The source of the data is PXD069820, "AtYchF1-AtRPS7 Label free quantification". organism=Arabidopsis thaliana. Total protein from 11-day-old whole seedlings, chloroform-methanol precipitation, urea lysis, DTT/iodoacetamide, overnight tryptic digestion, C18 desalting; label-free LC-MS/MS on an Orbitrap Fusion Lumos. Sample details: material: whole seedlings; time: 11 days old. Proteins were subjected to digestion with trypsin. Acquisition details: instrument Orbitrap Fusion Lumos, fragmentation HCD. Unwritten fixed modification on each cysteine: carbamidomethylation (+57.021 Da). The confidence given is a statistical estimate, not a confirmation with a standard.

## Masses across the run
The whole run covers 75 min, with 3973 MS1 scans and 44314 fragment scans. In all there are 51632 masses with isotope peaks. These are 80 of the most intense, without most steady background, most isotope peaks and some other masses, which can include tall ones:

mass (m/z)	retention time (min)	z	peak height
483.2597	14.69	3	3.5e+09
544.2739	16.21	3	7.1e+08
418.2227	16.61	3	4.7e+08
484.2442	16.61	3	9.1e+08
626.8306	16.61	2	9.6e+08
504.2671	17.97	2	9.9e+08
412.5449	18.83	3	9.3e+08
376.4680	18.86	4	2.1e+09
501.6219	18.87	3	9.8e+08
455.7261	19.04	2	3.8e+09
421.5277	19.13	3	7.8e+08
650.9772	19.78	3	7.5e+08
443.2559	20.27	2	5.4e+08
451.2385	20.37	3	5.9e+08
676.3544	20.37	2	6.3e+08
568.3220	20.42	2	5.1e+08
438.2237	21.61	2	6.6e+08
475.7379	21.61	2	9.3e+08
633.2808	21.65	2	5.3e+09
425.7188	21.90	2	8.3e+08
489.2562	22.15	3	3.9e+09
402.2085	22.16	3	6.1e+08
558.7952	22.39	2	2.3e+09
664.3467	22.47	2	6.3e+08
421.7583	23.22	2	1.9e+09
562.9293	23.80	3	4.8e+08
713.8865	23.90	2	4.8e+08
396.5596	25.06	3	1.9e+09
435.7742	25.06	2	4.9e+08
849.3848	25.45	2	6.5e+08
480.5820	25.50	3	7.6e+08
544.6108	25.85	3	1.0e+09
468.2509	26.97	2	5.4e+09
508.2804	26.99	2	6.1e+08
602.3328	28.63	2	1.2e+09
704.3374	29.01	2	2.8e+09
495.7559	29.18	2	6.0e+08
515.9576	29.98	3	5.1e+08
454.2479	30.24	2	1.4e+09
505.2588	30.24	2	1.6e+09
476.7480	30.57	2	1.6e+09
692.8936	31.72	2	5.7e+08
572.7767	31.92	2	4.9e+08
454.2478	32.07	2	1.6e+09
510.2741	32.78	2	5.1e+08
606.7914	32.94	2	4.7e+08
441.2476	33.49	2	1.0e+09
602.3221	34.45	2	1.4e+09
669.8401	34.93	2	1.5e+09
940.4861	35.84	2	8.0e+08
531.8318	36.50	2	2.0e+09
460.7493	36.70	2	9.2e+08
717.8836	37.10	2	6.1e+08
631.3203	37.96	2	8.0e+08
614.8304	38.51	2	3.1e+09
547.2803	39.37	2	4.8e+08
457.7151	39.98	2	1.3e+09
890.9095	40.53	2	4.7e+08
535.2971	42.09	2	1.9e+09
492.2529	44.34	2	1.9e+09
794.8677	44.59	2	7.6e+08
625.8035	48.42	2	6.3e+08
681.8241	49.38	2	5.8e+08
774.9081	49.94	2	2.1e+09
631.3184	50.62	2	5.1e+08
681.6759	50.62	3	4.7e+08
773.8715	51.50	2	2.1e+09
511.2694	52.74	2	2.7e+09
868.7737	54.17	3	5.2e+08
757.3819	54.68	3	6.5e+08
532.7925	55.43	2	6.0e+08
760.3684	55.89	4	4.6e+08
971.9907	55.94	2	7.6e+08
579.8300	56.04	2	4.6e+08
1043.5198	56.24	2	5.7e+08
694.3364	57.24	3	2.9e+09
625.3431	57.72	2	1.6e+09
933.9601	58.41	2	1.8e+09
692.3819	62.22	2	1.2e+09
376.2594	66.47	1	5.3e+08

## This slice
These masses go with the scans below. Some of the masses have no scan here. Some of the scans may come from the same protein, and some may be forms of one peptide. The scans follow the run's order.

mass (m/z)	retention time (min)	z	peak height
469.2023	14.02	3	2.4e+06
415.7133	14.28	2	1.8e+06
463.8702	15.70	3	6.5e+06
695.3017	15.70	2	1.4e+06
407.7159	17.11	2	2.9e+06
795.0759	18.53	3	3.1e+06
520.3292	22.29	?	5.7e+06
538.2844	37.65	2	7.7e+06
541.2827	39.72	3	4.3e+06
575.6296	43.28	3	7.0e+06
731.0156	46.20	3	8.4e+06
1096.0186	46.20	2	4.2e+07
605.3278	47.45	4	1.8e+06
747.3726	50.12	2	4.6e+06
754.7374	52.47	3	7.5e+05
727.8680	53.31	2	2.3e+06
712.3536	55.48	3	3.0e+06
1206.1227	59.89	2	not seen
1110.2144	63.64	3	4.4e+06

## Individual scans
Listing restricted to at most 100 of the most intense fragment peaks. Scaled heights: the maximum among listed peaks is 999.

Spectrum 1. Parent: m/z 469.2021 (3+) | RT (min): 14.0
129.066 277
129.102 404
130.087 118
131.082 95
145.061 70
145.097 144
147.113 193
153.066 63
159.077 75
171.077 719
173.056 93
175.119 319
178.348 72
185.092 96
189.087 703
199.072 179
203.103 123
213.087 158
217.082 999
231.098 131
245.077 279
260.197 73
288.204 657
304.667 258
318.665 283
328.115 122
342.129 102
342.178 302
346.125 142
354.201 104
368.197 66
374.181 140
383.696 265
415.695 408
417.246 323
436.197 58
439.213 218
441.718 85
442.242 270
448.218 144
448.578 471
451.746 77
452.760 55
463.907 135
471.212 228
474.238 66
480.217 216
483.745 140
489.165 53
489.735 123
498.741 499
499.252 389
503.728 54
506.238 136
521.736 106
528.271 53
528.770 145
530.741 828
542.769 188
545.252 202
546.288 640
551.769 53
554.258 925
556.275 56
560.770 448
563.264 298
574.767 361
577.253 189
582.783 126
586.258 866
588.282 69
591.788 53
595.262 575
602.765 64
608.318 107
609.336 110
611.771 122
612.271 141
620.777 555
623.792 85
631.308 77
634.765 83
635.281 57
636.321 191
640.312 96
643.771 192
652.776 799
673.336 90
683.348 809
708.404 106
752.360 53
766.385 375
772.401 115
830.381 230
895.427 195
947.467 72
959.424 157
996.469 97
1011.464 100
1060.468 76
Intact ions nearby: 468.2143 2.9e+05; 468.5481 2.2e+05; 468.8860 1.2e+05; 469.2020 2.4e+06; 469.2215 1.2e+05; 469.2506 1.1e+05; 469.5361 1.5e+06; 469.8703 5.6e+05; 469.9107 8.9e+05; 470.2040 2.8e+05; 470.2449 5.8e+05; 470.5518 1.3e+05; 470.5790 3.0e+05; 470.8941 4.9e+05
Peaks accounted for: y1 175.119, y2 288.204, y3 417.246, y4 546.288, y5 683.348, y5^2+ 342.178, y6 830.381, y6^2+ 415.695, y7 959.424, y7^2+ 480.217, y8 1060.468, y8^2+ 530.741, y9^2+ 595.262, y10^2+ 652.776, b2 217.082, b3 346.125, y6-CH4SO 766.385, y6-CH4SO^2+ 383.696, y7-CH4SO 895.427, y7-CH4SO^2+ 448.218, y7-H2O^2+ 471.212, y8-CH4SO^2+ 498.741, y8-H2O^2+ 521.736, y9-CH4SO^2+ 563.264, y9-H2O^2+ 586.258, y10-CH4SO^2+ 620.777, y10-H2O^2+ 643.771, b2-H2O 199.072, b3-H2O 328.115, a2 189.087, internal ET-CO 203.103, internal ET-H2O 213.087, internal ET 231.098, internal DE 245.077
Match: TDETEM[+15.9949]HEELR
Reliability: secure, 99%
Protein: UDP-sulfoquinovose synthase, chloroplastic (SQD1, O48917)
Probably mixed in: RGLDGHVM[+15.9949]EHLK, 3+, precursor 469.91. Ions: y1 147.113, y2 260.197, b4 442.242, b6 636.321, y5 673.336, y6 772.401, b9 1011.464

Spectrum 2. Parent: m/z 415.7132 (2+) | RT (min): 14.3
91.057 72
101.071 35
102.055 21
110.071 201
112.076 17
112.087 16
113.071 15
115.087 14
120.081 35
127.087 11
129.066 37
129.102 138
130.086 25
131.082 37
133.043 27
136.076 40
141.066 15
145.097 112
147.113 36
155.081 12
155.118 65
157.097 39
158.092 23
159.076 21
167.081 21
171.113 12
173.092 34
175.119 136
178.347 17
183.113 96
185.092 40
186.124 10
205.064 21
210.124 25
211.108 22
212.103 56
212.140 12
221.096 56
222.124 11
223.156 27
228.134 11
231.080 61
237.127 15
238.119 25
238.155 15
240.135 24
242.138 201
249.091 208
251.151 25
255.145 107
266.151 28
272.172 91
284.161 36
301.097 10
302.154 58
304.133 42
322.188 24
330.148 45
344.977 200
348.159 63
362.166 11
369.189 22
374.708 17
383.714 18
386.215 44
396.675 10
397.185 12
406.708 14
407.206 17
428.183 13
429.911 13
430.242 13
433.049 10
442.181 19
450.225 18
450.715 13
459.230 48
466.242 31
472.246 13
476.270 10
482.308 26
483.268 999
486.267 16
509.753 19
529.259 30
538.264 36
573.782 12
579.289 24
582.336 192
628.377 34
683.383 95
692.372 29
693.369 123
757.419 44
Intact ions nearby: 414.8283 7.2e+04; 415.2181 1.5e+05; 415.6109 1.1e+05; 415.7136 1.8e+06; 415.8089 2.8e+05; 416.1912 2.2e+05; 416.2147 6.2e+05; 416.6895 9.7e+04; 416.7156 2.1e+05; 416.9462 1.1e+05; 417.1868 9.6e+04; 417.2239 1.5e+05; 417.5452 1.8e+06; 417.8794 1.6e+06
Peaks accounted for: y1 175.119, y2 272.172, y3 386.215, y4 483.268, y4^2+ 242.138, y5 582.336, y6 683.383, b2 249.091, b3 348.159, y1-NH3 158.092, y2-NH3 255.145, y3-NH3 369.189, y4-NH3 466.242, b2-CH4SO 185.092, b2-H2O 231.080, b3-CH4SO 284.161, b3-H2O 330.148, a2 221.096, prec-CH4SO^2+ 383.714, prec-H2O^2+ 406.708, internal PN 212.103, immonium R-NH3 112.087
Match: M[+15.9949]TVPNPR
Reliability: secure, 99%
Protein: UDP-sulfoquinovose synthase, chloroplastic (SQD1, O48917)

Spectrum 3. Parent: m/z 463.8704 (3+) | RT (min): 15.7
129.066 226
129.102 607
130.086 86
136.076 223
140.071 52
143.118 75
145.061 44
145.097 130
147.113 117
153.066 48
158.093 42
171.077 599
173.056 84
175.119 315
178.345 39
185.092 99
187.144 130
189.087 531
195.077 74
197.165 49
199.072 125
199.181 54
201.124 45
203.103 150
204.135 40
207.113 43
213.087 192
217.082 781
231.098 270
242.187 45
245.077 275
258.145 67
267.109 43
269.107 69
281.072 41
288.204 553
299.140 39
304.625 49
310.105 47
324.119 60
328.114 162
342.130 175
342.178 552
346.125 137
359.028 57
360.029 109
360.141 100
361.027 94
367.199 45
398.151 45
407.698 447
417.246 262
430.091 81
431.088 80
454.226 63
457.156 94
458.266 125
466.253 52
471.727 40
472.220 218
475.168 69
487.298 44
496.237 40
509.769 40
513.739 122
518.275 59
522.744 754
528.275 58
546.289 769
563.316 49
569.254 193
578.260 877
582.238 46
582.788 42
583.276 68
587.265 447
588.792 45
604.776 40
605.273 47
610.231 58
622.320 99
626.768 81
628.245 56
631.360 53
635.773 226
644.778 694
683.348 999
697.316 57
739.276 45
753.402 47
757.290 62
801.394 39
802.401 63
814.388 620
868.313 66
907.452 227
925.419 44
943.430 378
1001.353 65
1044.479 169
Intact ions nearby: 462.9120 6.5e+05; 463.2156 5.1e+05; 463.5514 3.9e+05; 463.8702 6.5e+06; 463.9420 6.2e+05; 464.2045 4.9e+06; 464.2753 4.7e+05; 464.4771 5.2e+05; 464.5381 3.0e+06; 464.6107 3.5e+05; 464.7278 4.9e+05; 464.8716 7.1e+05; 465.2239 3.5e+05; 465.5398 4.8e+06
Relative to scan 1, the neutral mass is about 16.00 Da lighter. Recurring here: scan 1's b2, b3, y1, y2, y3, y4, y5 and y5^2+. Moved by the same mass, divided by the ion's charge: scan 1's y6 to 814.388, y6^2+ to 407.698, y7 to 943.430, y7^2+ to 472.220, y8 to 1044.479.
Peaks accounted for: y1 175.119, y2 288.204, y3 417.246, y4 546.289, y5 683.348, y5^2+ 342.178, y6 814.388, y6^2+ 407.698, y7 943.430, y7^2+ 472.220, y8 1044.479, y8^2+ 522.744, y9^2+ 587.265, y10^2+ 644.778, b2 217.082, b3 346.125, y1-NH3 158.093, y4-H2O 528.275, y7-H2O 925.419, y8-H2O^2+ 513.739, y9-H2O^2+ 578.260, y10-H2O^2+ 635.773, b2-H2O 199.072, b3-H2O 328.114, a2 189.087, internal ET-CO 203.103, internal ET-H2O 213.087, internal ET 231.098, internal DE 245.077, internal HE 267.109, internal MH 269.107, internal ETE-H2O 342.130, internal ETE 360.141, internal EMH 398.151, internal DETE 475.168
Match: TDETEMHEELR
Reliability: secure, 99%
Protein: UDP-sulfoquinovose synthase, chloroplastic (SQD1, O48917)

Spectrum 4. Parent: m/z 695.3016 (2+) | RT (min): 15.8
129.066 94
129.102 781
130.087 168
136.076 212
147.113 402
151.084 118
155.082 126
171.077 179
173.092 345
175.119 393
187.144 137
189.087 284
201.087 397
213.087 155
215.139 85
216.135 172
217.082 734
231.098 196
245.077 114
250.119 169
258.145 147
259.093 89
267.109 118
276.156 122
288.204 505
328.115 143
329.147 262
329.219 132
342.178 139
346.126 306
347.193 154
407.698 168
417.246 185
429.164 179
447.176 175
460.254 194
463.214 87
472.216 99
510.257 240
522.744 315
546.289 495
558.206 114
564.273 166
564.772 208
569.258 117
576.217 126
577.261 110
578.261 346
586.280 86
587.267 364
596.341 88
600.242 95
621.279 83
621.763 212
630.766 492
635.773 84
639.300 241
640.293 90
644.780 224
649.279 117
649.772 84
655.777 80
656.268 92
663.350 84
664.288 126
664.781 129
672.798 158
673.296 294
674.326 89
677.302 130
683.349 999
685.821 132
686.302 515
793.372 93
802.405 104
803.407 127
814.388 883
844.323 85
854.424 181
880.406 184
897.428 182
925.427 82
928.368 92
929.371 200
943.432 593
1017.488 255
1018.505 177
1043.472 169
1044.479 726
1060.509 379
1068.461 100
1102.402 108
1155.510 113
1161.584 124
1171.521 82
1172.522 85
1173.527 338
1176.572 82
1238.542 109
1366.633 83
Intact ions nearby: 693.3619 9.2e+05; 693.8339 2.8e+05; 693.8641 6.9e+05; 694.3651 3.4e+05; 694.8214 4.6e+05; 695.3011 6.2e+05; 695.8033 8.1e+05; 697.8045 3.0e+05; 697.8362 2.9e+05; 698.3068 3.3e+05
The same neutral mass as scan 3, in a different charge state and at about the same time. Shared peaks include that scan's y6, y6^2+, y7, y7^2+, y8, y8^2+, y9^2+ and y10^2+.
Peaks accounted for: y1 175.119, y2 288.204, y3 417.246, y4 546.289, y5 683.349, y5^2+ 342.178, y6 814.388, y6^2+ 407.698, y7 943.432, y7^2+ 472.216, y8 1044.479, y8^2+ 522.744, y9 1173.527, y9^2+ 587.267, y10^2+ 644.780, b2 217.082, b3 346.126, b4 447.176, b5 576.217, b7 844.323, b9 1102.402, y7-H2O 925.427, y7-H2O^2+ 463.214, y9-H2O 1155.510, y9-H2O^2+ 578.261, y10-H2O^2+ 635.773, b3-H2O 328.115, b4-H2O 429.164, b5-H2O 558.206, a2 189.087, prec-H2O^2+ 686.302, internal ET-H2O 213.087, internal ET 231.098, internal DE 245.077, internal EE 259.093, internal HE 267.109
Match: TDETEMHEELR
Reliability: secure, 99%
Protein: UDP-sulfoquinovose synthase, chloroplastic (SQD1, O48917)

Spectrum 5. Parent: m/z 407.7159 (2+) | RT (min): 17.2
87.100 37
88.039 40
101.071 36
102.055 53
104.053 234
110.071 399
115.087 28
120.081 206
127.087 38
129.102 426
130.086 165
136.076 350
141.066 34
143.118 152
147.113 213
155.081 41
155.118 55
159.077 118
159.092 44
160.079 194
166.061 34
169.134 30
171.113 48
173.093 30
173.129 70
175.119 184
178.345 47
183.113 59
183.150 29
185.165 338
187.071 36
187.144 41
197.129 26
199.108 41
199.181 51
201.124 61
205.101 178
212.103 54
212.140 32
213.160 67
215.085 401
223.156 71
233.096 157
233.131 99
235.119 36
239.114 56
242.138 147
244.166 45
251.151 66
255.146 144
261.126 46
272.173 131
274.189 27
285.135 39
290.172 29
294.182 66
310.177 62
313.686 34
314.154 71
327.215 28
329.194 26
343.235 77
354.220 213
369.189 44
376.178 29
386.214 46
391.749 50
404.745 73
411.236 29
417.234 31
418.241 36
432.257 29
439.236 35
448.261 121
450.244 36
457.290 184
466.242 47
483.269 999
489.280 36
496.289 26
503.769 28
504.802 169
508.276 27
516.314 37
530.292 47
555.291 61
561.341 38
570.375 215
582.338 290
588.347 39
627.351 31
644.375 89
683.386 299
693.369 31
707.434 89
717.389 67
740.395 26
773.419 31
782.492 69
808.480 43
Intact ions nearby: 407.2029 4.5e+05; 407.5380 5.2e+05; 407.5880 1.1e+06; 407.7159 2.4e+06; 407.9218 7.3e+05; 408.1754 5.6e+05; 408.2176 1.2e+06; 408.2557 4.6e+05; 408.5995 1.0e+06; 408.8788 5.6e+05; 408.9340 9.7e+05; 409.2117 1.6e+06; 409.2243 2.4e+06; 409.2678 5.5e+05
Against scan 2, the neutral mass is about 15.99 Da lighter. The peaks in common include that scan's y1, y2, y3, y4, y4^2+, y5 and y6. Moved by the same mass: scan 2's b2 to 233.096.
Peaks accounted for: y1 175.119, y2 272.173, y3 386.214, y4 483.269, y4^2+ 242.138, y5 582.338, y6 683.386, b2 233.096, y2-NH3 255.146, y3-NH3 369.189, y4-NH3 466.242, b2-H2O 215.085, b3-H2O 314.154, a2 205.101, immonium M 104.053
Match: MTVPNPR
Reliability: secure, 99%
Protein: UDP-sulfoquinovose synthase, chloroplastic (SQD1, O48917)
Probably mixed in: VILSTHLGRPK, 3+, precursor 407.59. Ions: y1 147.113, b2 213.160, y2 244.166, y4 457.290, y5 570.375, y6 707.434, y7 808.480

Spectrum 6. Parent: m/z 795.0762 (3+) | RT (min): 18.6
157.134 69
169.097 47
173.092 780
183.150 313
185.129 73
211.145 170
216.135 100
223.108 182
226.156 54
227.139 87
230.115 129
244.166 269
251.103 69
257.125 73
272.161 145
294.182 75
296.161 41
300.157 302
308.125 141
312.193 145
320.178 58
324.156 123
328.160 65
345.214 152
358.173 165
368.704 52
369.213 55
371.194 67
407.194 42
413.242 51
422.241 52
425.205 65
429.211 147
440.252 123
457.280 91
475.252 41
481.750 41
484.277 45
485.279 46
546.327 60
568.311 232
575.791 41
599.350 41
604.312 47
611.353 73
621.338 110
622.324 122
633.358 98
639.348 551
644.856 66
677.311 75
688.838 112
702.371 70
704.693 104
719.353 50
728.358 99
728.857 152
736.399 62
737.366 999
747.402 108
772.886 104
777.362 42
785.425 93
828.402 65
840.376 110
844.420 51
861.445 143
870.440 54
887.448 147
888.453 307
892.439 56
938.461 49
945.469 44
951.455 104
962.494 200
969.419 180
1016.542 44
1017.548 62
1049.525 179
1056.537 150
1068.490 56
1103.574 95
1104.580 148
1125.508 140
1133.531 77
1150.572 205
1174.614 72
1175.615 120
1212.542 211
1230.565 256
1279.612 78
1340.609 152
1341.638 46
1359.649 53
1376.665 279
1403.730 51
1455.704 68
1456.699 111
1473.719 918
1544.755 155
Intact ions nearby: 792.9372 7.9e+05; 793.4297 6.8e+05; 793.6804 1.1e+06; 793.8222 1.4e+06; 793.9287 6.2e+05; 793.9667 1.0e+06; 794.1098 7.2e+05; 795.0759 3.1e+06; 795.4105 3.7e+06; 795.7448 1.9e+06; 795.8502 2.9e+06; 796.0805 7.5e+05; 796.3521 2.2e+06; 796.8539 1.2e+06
Peaks accounted for: y2 244.166, y5 546.327, y6 633.358, y7 747.402, y8 861.445, y9 962.494, y9^2+ 481.750, y10 1049.525, y11 1150.572, y11^2+ 575.791, y12 1279.612, y13 1376.665, y13^2+ 688.838, y14 1473.719, y14^2+ 737.366, y15 1544.755, y15^2+ 772.886, y20^2+ 1056.537, y20^3+ 704.693, b2 173.092, b3 272.161, b4 369.213, y2-H2O 226.156, y2-NH3 227.139, y8-NH3 844.420, y9-NH3 945.469, y13-NH3 1359.649, y14-H2O 1455.704, y14-NH3 1456.699, y14-H2O^2+ 728.358, y14-NH3^2+ 728.857, y16-NH3^2+ 828.402, b14-H2O 1403.730, internal AP 169.097, internal PI-CO 183.150, internal PI 211.145, internal SK 216.135, internal TQ 230.115, internal QQ 257.125, internal PIT-H2O 294.182, internal PIT 312.193, internal PPE 324.156, internal QQA 328.160, internal TQQ 358.173, internal PPET 425.205, internal TQQA 429.211, internal PITQ 440.252, internal PITQQ 568.311, internal PITQQA 639.348
Match: TAVPITQQAPPETSTNNSSSKPK
Reliability: secure, 99%
Protein: UDP-sulfoquinovose synthase, chloroplastic (SQD1, O48917)

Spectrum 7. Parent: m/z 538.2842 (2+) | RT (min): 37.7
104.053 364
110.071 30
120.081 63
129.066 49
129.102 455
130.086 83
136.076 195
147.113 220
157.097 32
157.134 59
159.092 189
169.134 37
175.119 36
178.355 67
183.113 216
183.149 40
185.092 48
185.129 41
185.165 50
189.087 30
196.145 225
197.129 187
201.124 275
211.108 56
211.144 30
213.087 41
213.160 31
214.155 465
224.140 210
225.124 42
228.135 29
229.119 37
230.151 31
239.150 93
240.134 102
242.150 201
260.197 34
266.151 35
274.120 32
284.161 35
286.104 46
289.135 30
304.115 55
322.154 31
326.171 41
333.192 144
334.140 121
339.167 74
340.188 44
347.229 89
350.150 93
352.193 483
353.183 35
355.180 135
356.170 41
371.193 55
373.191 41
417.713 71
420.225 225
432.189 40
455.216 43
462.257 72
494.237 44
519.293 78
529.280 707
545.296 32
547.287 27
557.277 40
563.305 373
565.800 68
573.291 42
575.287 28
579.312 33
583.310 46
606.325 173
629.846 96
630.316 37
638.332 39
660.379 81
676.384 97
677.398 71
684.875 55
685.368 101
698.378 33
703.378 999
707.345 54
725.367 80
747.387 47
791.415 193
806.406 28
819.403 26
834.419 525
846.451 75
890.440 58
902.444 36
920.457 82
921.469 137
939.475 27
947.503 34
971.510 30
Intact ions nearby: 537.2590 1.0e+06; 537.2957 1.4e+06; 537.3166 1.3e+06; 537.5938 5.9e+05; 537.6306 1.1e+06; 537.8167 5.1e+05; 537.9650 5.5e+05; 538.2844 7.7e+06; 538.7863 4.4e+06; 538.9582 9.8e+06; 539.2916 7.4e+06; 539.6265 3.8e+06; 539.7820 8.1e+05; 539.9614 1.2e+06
Peaks accounted for: y1 147.113, y2 333.192, y3 420.225, y4 519.293, y5 606.325, y6 703.378, y6^2+ 352.193, y7 834.419, y7^2+ 417.713, y8 947.503, b2 242.150, b3 373.191, b5 557.277, y1-H2O 129.102, y1-NH3 130.086, y6-H2O 685.368, b2-H2O 224.140, b2-NH3 225.124, b3-H2O 355.180, b6-H2O 638.332, b7-H2O 725.367, a2 214.155, prec-H2O^2+ 529.280, internal PS-CO 157.097, internal PS 185.092, internal PSV-H2O 266.151, internal SW 274.120, internal PSV 284.161, internal PSVS 371.193, immonium M 104.053, immonium W 159.092
Match: QIMPSVSWK
Reliability: secure, 99%
Protein: UDP-sulfoquinovose synthase, chloroplastic (SQD1, O48917)
Probably mixed in: EVQKPLEDITDSLK, 3+, precursor 538.96. Ions: b2 229.119, y2 260.197, y3 347.229, y4 462.257, y5 563.305, y6 676.384, y7 791.415, y8 920.457, b8 939.475

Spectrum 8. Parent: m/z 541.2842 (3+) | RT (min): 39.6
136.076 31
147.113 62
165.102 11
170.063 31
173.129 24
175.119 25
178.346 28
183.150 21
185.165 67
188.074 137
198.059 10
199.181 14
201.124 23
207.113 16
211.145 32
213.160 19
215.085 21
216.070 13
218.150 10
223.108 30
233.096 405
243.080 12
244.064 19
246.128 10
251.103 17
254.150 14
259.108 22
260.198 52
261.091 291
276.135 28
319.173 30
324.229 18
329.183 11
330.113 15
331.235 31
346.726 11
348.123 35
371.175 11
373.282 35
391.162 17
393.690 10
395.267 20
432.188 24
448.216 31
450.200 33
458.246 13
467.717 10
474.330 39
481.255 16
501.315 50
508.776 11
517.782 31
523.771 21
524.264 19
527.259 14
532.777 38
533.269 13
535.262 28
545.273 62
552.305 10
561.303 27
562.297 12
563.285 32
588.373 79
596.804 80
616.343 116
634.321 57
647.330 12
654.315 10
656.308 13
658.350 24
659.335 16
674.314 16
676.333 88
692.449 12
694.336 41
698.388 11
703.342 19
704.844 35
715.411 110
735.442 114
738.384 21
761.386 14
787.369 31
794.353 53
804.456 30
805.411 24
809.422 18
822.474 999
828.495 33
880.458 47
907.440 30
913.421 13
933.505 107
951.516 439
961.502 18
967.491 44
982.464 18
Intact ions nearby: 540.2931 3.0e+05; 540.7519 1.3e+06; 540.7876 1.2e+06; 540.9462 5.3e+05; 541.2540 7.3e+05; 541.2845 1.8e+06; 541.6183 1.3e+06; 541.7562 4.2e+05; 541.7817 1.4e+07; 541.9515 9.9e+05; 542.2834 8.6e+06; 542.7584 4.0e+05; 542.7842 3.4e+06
Peaks accounted for: y1 175.119, y4 501.315, y5 616.343, y6 715.411, y7 828.495, b5 634.321, b6 794.353, b7 907.440, y6-NH3 698.388, immonium Y 136.076
Match: KNYEVCIVDNLVR
Reliability: probable, 90%
Protein: UDP-sulfoquinovose synthase, chloroplastic (SQD1, O48917)
Probably mixed in: MESFNTLLK, 2+, precursor 541.78. Ions: y1 147.113, y2 260.198, b2 261.091, b3 348.123, y3 373.282, y4 474.330, y5 588.373, y6 735.442, y7 822.474, y8 951.516

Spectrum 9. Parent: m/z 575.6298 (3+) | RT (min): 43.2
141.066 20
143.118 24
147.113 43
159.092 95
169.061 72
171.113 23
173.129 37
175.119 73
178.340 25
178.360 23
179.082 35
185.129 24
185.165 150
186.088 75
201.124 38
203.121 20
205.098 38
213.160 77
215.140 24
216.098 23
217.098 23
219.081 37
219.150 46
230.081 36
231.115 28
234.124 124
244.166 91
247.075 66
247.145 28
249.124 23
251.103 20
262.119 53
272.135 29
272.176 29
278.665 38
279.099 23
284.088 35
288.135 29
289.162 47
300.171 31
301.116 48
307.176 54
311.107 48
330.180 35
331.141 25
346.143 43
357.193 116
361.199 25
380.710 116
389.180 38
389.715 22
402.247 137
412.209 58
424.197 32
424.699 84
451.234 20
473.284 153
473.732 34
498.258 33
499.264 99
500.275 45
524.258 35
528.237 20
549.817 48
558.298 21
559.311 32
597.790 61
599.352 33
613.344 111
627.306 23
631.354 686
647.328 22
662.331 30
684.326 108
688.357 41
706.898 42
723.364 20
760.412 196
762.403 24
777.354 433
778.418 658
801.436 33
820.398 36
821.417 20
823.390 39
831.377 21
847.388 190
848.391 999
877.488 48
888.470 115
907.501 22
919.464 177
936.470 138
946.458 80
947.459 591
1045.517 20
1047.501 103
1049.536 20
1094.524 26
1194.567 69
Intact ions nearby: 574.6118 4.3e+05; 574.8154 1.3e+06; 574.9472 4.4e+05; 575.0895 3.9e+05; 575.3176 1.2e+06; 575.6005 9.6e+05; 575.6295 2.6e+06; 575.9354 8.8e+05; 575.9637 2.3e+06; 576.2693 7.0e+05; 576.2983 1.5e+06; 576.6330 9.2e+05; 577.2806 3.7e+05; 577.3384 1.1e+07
Peaks accounted for: y1 175.119, y2 289.162, y3 402.247, y4 473.284, y6 631.354, y7 778.418, y7^2+ 389.715, y8 877.488, b4 499.264, b5 662.331, b6 777.354, b6^2+ 389.180, b7 848.391, b7^2+ 424.699, b8 947.459, b9 1094.524, y2-NH3 272.135, y5-H2O^2+ 278.665, y6-H2O 613.344, y6-H2O^2+ 307.176, y7-H2O 760.412, y7-H2O^2+ 380.710, a7 820.398, a8 919.464, internal AV-CO 143.118, internal AV 171.113, internal AL 185.129, internal FG 205.098, internal VF-CO 219.150, internal VF 247.145, internal DY-CO 251.103, internal DY 279.099
Match: NRLDYDAVFGTALNR
Reliability: secure, 99%
Protein: UDP-sulfoquinovose synthase, chloroplastic (SQD1, O48917)

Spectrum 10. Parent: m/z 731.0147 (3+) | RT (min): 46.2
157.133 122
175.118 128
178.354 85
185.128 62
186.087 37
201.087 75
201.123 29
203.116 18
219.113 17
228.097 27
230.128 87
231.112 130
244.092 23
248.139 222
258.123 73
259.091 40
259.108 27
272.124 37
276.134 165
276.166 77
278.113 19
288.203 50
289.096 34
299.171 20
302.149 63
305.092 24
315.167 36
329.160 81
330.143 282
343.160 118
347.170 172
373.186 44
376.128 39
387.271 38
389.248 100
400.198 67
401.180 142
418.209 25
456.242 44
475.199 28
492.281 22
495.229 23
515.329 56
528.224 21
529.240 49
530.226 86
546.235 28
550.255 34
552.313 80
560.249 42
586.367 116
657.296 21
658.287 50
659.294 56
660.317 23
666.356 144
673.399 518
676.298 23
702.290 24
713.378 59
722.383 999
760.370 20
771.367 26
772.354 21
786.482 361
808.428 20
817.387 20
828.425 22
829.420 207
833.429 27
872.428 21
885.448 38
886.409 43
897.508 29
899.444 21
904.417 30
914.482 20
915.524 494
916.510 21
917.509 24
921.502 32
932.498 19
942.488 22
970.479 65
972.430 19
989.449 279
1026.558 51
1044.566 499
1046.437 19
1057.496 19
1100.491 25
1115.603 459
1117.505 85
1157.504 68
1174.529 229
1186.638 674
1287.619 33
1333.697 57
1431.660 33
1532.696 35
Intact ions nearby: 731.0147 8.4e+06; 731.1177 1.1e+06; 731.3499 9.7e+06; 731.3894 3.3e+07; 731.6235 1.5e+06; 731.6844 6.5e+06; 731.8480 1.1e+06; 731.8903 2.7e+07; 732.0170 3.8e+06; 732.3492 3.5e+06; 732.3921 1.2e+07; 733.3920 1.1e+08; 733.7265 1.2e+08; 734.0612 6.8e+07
Peaks accounted for: y1 175.118, y2 276.166, y3 389.248, y4 552.313, y5 666.356, y6 829.420, y7 989.449, y7^2+ 495.229, y8 1117.505, y9 1174.529, y10 1287.619, y12 1431.660, b2 185.128, b6 560.249, b8 760.370, b9 817.387, b10 904.417, y7-NH3 972.430, y8-NH3 1100.491, y8-H2O^2+ 550.255, y9-NH3 1157.504, b10-H2O 886.409, a2 157.133, internal CGA 289.096, internal LGQ 299.171, internal SCG 305.092, internal GSLG 315.167, internal SCGA 376.128
Match: AISCGAVTGSLGQCYNYLTR
Reliability: secure, 99%
Protein: Non-specific lipid-transfer protein 5 (LTP5, Q9XFS7)

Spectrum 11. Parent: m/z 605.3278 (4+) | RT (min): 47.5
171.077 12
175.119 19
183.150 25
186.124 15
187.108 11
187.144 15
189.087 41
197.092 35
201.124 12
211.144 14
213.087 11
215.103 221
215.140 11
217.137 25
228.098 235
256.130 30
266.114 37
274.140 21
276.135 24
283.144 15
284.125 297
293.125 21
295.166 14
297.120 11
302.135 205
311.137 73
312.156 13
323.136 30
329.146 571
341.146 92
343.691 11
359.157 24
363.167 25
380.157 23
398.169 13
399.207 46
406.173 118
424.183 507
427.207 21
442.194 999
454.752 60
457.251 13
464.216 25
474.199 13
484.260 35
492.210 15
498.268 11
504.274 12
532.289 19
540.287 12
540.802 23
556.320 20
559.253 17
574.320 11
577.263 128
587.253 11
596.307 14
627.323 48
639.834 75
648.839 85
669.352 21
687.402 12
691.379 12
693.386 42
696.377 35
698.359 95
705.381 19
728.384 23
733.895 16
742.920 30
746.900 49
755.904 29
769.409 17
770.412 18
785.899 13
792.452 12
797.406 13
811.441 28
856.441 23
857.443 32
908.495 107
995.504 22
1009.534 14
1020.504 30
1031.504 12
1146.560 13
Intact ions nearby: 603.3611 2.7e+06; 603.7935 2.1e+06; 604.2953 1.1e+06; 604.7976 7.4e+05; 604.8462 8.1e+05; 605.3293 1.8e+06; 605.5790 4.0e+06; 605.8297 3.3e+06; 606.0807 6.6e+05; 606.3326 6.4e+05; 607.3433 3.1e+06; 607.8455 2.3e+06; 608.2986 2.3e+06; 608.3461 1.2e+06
Peaks accounted for: y1 175.119, y3 427.207, y4 540.287, y5 627.323, y6 698.359, y7 811.441, y8 908.495, y8^2+ 454.752, b4 532.289, b5 669.352, b6 797.406, b6^2+ 399.207, b8^2+ 484.260, b9^2+ 540.802, b11^2+ 648.839, b12^2+ 705.381, b13^2+ 755.904, b13^3+ 504.274, b15^3+ 574.320, b11-H2O^2+ 639.834, b12-H2O^2+ 696.377, b13-H2O^2+ 746.900, a6 769.409
Match: RLFDHQLGLESLTPIASIHDR
Reliability: secure, 99%
Protein: UDP-sulfoquinovose synthase, chloroplastic (SQD1, O48917)

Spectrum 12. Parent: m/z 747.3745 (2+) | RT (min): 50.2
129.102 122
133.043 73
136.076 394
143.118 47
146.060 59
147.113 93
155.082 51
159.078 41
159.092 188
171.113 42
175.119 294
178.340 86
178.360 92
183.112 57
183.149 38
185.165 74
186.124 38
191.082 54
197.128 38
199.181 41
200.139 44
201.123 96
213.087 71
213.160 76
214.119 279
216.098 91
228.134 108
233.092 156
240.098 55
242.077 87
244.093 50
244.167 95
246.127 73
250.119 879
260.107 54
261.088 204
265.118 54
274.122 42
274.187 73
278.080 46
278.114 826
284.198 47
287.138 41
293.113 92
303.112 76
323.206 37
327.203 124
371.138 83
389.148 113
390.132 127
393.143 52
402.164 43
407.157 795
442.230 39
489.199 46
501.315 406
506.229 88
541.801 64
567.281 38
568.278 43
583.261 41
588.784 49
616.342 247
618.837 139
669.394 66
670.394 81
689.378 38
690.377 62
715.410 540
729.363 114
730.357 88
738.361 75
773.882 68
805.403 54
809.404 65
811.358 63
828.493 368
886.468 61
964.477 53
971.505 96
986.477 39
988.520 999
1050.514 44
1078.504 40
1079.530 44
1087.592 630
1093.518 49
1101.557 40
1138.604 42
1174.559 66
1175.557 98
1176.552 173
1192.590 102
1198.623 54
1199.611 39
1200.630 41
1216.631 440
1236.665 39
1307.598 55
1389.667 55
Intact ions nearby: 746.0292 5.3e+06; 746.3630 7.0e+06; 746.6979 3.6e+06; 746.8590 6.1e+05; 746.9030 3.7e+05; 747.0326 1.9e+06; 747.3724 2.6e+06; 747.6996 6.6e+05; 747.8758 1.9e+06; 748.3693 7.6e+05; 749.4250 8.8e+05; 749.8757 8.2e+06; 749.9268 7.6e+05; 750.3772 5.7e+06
Against scan 8, the neutral mass is about 128.10 Da lighter. The peaks in common include that scan's y1, y4, y5, y6 and y7. Shifted by that mass: scan 8's b5 to 506.229 (b4 here).
Peaks accounted for: y1 175.119, y2 274.187, y4 501.315, y5 616.342, y6 715.410, y7 828.493, y8 988.520, y9 1087.592, y10 1216.631, b2 278.114, b3 407.157, b4 506.229, y8-NH3 971.505, y10-H2O 1198.623, y10-NH3 1199.611, b2-H2O 260.107, b2-NH3 261.088, b3-H2O 389.148, b3-NH3 390.132, b4-NH3 489.199, a2 250.119, internal IV-CO 185.165, internal NL-CO 200.139, internal IV 213.160, internal NL 228.134, internal CI-CO 246.127, internal YE-CO 265.118, internal CI 274.122, internal YE 293.113, internal NLV 327.203, internal IVDN 442.230, immonium C(cam) 133.043, immonium Y 136.076
Match: NYEVCIVDNLVR
Reliability: secure, 99%
Protein: UDP-sulfoquinovose synthase, chloroplastic (SQD1, O48917)

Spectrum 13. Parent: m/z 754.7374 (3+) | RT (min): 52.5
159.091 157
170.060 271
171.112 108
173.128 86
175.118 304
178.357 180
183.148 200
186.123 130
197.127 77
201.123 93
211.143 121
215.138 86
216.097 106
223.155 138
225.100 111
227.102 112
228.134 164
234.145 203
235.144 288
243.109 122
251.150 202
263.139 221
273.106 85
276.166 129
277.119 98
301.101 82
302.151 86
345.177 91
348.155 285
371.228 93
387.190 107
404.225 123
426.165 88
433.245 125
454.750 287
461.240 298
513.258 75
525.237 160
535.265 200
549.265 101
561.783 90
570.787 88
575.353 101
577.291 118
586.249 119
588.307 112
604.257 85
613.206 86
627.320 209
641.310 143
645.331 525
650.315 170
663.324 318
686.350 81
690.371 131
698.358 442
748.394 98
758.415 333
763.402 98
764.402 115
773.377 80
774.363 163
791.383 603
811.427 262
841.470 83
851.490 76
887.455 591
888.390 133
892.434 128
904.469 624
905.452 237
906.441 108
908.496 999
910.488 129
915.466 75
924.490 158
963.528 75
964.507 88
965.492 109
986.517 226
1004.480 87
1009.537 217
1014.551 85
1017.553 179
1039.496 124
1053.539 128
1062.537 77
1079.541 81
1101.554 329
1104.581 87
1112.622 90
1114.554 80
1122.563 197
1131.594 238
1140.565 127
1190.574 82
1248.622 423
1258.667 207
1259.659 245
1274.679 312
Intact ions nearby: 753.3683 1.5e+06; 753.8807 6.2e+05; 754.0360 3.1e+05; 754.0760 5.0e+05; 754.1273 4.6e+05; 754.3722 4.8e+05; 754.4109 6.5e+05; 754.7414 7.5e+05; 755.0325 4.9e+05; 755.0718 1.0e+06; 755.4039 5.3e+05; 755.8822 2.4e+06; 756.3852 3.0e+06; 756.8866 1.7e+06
Against scan 11, the neutral mass is about 156.09 Da lighter. The peaks in common include that scan's y1, y5, y6, y8 and y8^2+. Moved by the same mass, divided by the ion's charge: that scan's b6 to 641.310 (b5 here), b11^2+ to 570.787 (b10^2+ here).
Peaks accounted for: y1 175.118, y5 627.320, y6 698.358, y8 908.496, y8^2+ 454.750, y9 1009.537, b5 641.310, b8 924.490, b9 1053.539, b10 1140.565, b10^2+ 570.787, b10-H2O 1122.563, b10-H2O^2+ 561.783, prec^2+ 1131.594, internal GLES 387.190
Match: LFDHQLGLESLTPIASIHDR
Reliability: secure, 99%
Protein: UDP-sulfoquinovose synthase, chloroplastic (SQD1, O48917)

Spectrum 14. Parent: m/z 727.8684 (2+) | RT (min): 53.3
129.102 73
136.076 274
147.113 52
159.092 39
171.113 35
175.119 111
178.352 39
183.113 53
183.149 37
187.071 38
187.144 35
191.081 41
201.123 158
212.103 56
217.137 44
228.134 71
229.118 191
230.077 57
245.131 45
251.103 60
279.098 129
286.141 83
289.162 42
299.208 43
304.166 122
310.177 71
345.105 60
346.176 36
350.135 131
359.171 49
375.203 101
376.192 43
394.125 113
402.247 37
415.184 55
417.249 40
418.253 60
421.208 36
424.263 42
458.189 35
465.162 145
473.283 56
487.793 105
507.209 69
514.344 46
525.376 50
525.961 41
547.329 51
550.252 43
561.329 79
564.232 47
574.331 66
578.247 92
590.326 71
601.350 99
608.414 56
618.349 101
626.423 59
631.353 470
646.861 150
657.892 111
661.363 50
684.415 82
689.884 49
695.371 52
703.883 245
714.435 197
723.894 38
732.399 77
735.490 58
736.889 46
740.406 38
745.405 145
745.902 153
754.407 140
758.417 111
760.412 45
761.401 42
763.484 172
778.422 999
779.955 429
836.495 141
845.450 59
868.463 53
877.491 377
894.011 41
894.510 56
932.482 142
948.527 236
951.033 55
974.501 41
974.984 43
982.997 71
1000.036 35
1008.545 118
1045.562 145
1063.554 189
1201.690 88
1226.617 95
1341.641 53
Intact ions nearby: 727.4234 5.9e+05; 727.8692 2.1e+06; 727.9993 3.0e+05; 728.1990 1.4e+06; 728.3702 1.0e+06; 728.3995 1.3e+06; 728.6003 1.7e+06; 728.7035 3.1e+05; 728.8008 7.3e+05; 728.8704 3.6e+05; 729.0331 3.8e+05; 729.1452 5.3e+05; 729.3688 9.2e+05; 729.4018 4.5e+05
Compared with scan 9, the neutral mass is about 270.15 Da lighter. The peaks in common include scan 9's y1, y2, y3, y4, y6, y7 and y8. Shifted by that mass: scan 9's b4 to 229.118 (b2 here), b6 to 507.209 (b4 here), b7 to 578.247 (b5 here).
Peaks accounted for: y1 175.119, y2 289.162, y3 402.247, y4 473.283, y5 574.331, y6 631.353, y7 778.422, y8 877.491, y9 948.527, y10 1063.554, y11 1226.617, y12 1341.641, b2 229.118, b4 507.209, b5 578.247, y7-H2O 760.412, y7-NH3 761.401, a2 201.123, a5 550.252, internal DAV 286.141, internal VFG 304.166, internal YDA 350.135, internal AVFG 375.203, internal DYD 394.125, internal DYDA 465.162, immonium Y 136.076
Match: LDYDAVFGTALNR
Reliability: secure, 99%
Protein: UDP-sulfoquinovose synthase, chloroplastic (SQD1, O48917)

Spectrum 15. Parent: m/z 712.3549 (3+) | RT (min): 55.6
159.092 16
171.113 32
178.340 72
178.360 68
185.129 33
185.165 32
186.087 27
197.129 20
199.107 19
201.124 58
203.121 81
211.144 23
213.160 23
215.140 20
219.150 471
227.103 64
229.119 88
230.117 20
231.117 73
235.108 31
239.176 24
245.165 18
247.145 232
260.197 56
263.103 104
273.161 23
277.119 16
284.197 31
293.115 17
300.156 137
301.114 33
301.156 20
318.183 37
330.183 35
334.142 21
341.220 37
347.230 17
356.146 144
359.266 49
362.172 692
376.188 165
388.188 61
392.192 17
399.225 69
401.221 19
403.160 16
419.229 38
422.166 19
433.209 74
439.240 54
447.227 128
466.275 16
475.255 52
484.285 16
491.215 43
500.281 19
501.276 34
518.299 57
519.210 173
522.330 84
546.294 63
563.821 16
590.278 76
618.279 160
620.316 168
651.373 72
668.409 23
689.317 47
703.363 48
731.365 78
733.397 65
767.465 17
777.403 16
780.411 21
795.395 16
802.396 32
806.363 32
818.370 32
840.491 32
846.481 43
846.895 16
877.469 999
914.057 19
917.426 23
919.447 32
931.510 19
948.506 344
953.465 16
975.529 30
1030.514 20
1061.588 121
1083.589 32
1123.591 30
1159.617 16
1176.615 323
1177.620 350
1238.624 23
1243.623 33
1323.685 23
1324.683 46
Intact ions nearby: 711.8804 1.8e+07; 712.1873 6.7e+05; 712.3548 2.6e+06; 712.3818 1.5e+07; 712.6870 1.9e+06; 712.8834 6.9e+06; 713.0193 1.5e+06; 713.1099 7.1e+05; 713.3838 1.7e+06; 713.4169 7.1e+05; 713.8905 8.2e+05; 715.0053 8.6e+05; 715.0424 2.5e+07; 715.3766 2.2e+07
Peaks accounted for: y3 347.230, y4 484.285, y6 668.409, y8 840.491, y10 1083.589, y11 1243.623, y15^2+ 818.370, y16^2+ 846.895, b2 231.117, b3 330.183, b5 500.281, y4-H2O 466.275, y6-NH3 651.373, a2 203.121, immonium W 159.092
Match: VMVIGGDGYCGWATALHLSK
Reliability: probable, 90%
Protein: UDP-sulfoquinovose synthase, chloroplastic (SQD1, O48917)
Probably mixed in: VFDLAPEEYVLK, 2+, precursor 711.88. Ions: b2 247.145, y2 260.197, y3 359.266, b3 362.172, b4 475.255, y4 522.330, b5 546.294, y6 780.411, y7 877.469, y8 948.506, y9 1061.588, y10 1176.615, y11 1323.685

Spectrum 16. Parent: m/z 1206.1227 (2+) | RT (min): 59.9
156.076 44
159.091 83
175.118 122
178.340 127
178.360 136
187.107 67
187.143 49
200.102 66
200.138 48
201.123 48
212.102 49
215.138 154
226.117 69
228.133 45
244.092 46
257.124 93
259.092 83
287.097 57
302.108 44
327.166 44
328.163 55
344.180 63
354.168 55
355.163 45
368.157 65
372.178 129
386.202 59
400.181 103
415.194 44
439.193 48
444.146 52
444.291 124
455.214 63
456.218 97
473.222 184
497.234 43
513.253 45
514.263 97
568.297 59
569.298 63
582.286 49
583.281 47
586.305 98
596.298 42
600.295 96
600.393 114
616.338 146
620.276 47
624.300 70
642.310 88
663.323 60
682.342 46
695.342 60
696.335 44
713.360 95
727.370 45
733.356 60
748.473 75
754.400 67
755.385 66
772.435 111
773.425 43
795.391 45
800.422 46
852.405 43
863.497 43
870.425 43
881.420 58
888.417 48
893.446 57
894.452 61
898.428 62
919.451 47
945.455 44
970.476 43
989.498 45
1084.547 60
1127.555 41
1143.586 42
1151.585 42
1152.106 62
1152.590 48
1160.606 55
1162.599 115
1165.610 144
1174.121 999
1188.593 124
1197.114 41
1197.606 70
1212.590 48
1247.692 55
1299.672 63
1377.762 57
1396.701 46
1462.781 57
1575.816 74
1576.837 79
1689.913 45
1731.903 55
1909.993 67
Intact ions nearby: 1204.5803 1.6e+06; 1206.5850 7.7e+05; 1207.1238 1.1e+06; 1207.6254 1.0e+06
Peaks accounted for: y2 215.138, b2 187.107, b4 386.202, b5 514.263, b6 642.310, b7 713.360, b10 898.428, b15 1396.701, y6-H2O 596.298, b5-NH3 497.234, b6-H2O 624.300, b7-H2O 695.342, b7-NH3 696.335, b10-NH3 881.420, prec-NH3^2+ 1197.114, prec-NH3^2+ 13C 1197.606
Match: SVAQQQAGGAADQLASLSLGDNIVP isolated at M+1
Reliability: probable, 90%

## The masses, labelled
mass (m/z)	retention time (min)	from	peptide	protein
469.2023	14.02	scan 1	TDETEM[+15.9949]HEELR	SQD1
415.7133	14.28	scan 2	M[+15.9949]TVPNPR	SQD1
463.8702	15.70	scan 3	TDETEMHEELR	SQD1
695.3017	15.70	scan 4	TDETEMHEELR	SQD1
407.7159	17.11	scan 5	MTVPNPR	SQD1
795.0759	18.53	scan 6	TAVPITQQAPPETSTNNSSSKPK	SQD1
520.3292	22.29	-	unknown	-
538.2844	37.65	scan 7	QIMPSVSWK	SQD1
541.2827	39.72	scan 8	KNYEVCIVDNLVR	SQD1
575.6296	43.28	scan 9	NRLDYDAVFGTALNR	SQD1
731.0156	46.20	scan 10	AISCGAVTGSLGQCYNYLTR	LTP5
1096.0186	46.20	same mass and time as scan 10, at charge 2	AISCGAVTGSLGQCYNYLTR	LTP5
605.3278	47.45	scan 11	RLFDHQLGLESLTPIASIHDR	SQD1
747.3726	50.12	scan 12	NYEVCIVDNLVR	SQD1
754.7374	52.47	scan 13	LFDHQLGLESLTPIASIHDR	SQD1
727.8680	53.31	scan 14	LDYDAVFGTALNR	SQD1
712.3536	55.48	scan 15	VMVIGGDGYCGWATALHLSK	SQD1
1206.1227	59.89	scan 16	SVAQQQAGGAADQLASLSLGDNIVP isolated at M+1	-
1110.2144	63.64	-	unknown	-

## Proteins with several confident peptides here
- Scans 1, 2, 3, 4, 5, 6, 7, 8, 9, 11, 12, 13, 14 and 15: 11 peptides of UDP-sulfoquinovose synthase, chloroplastic (SQD1, O48917). These scans cover residues 63-85, 87-140, 300-325, 404-410 and 458-466 of its 477 residues.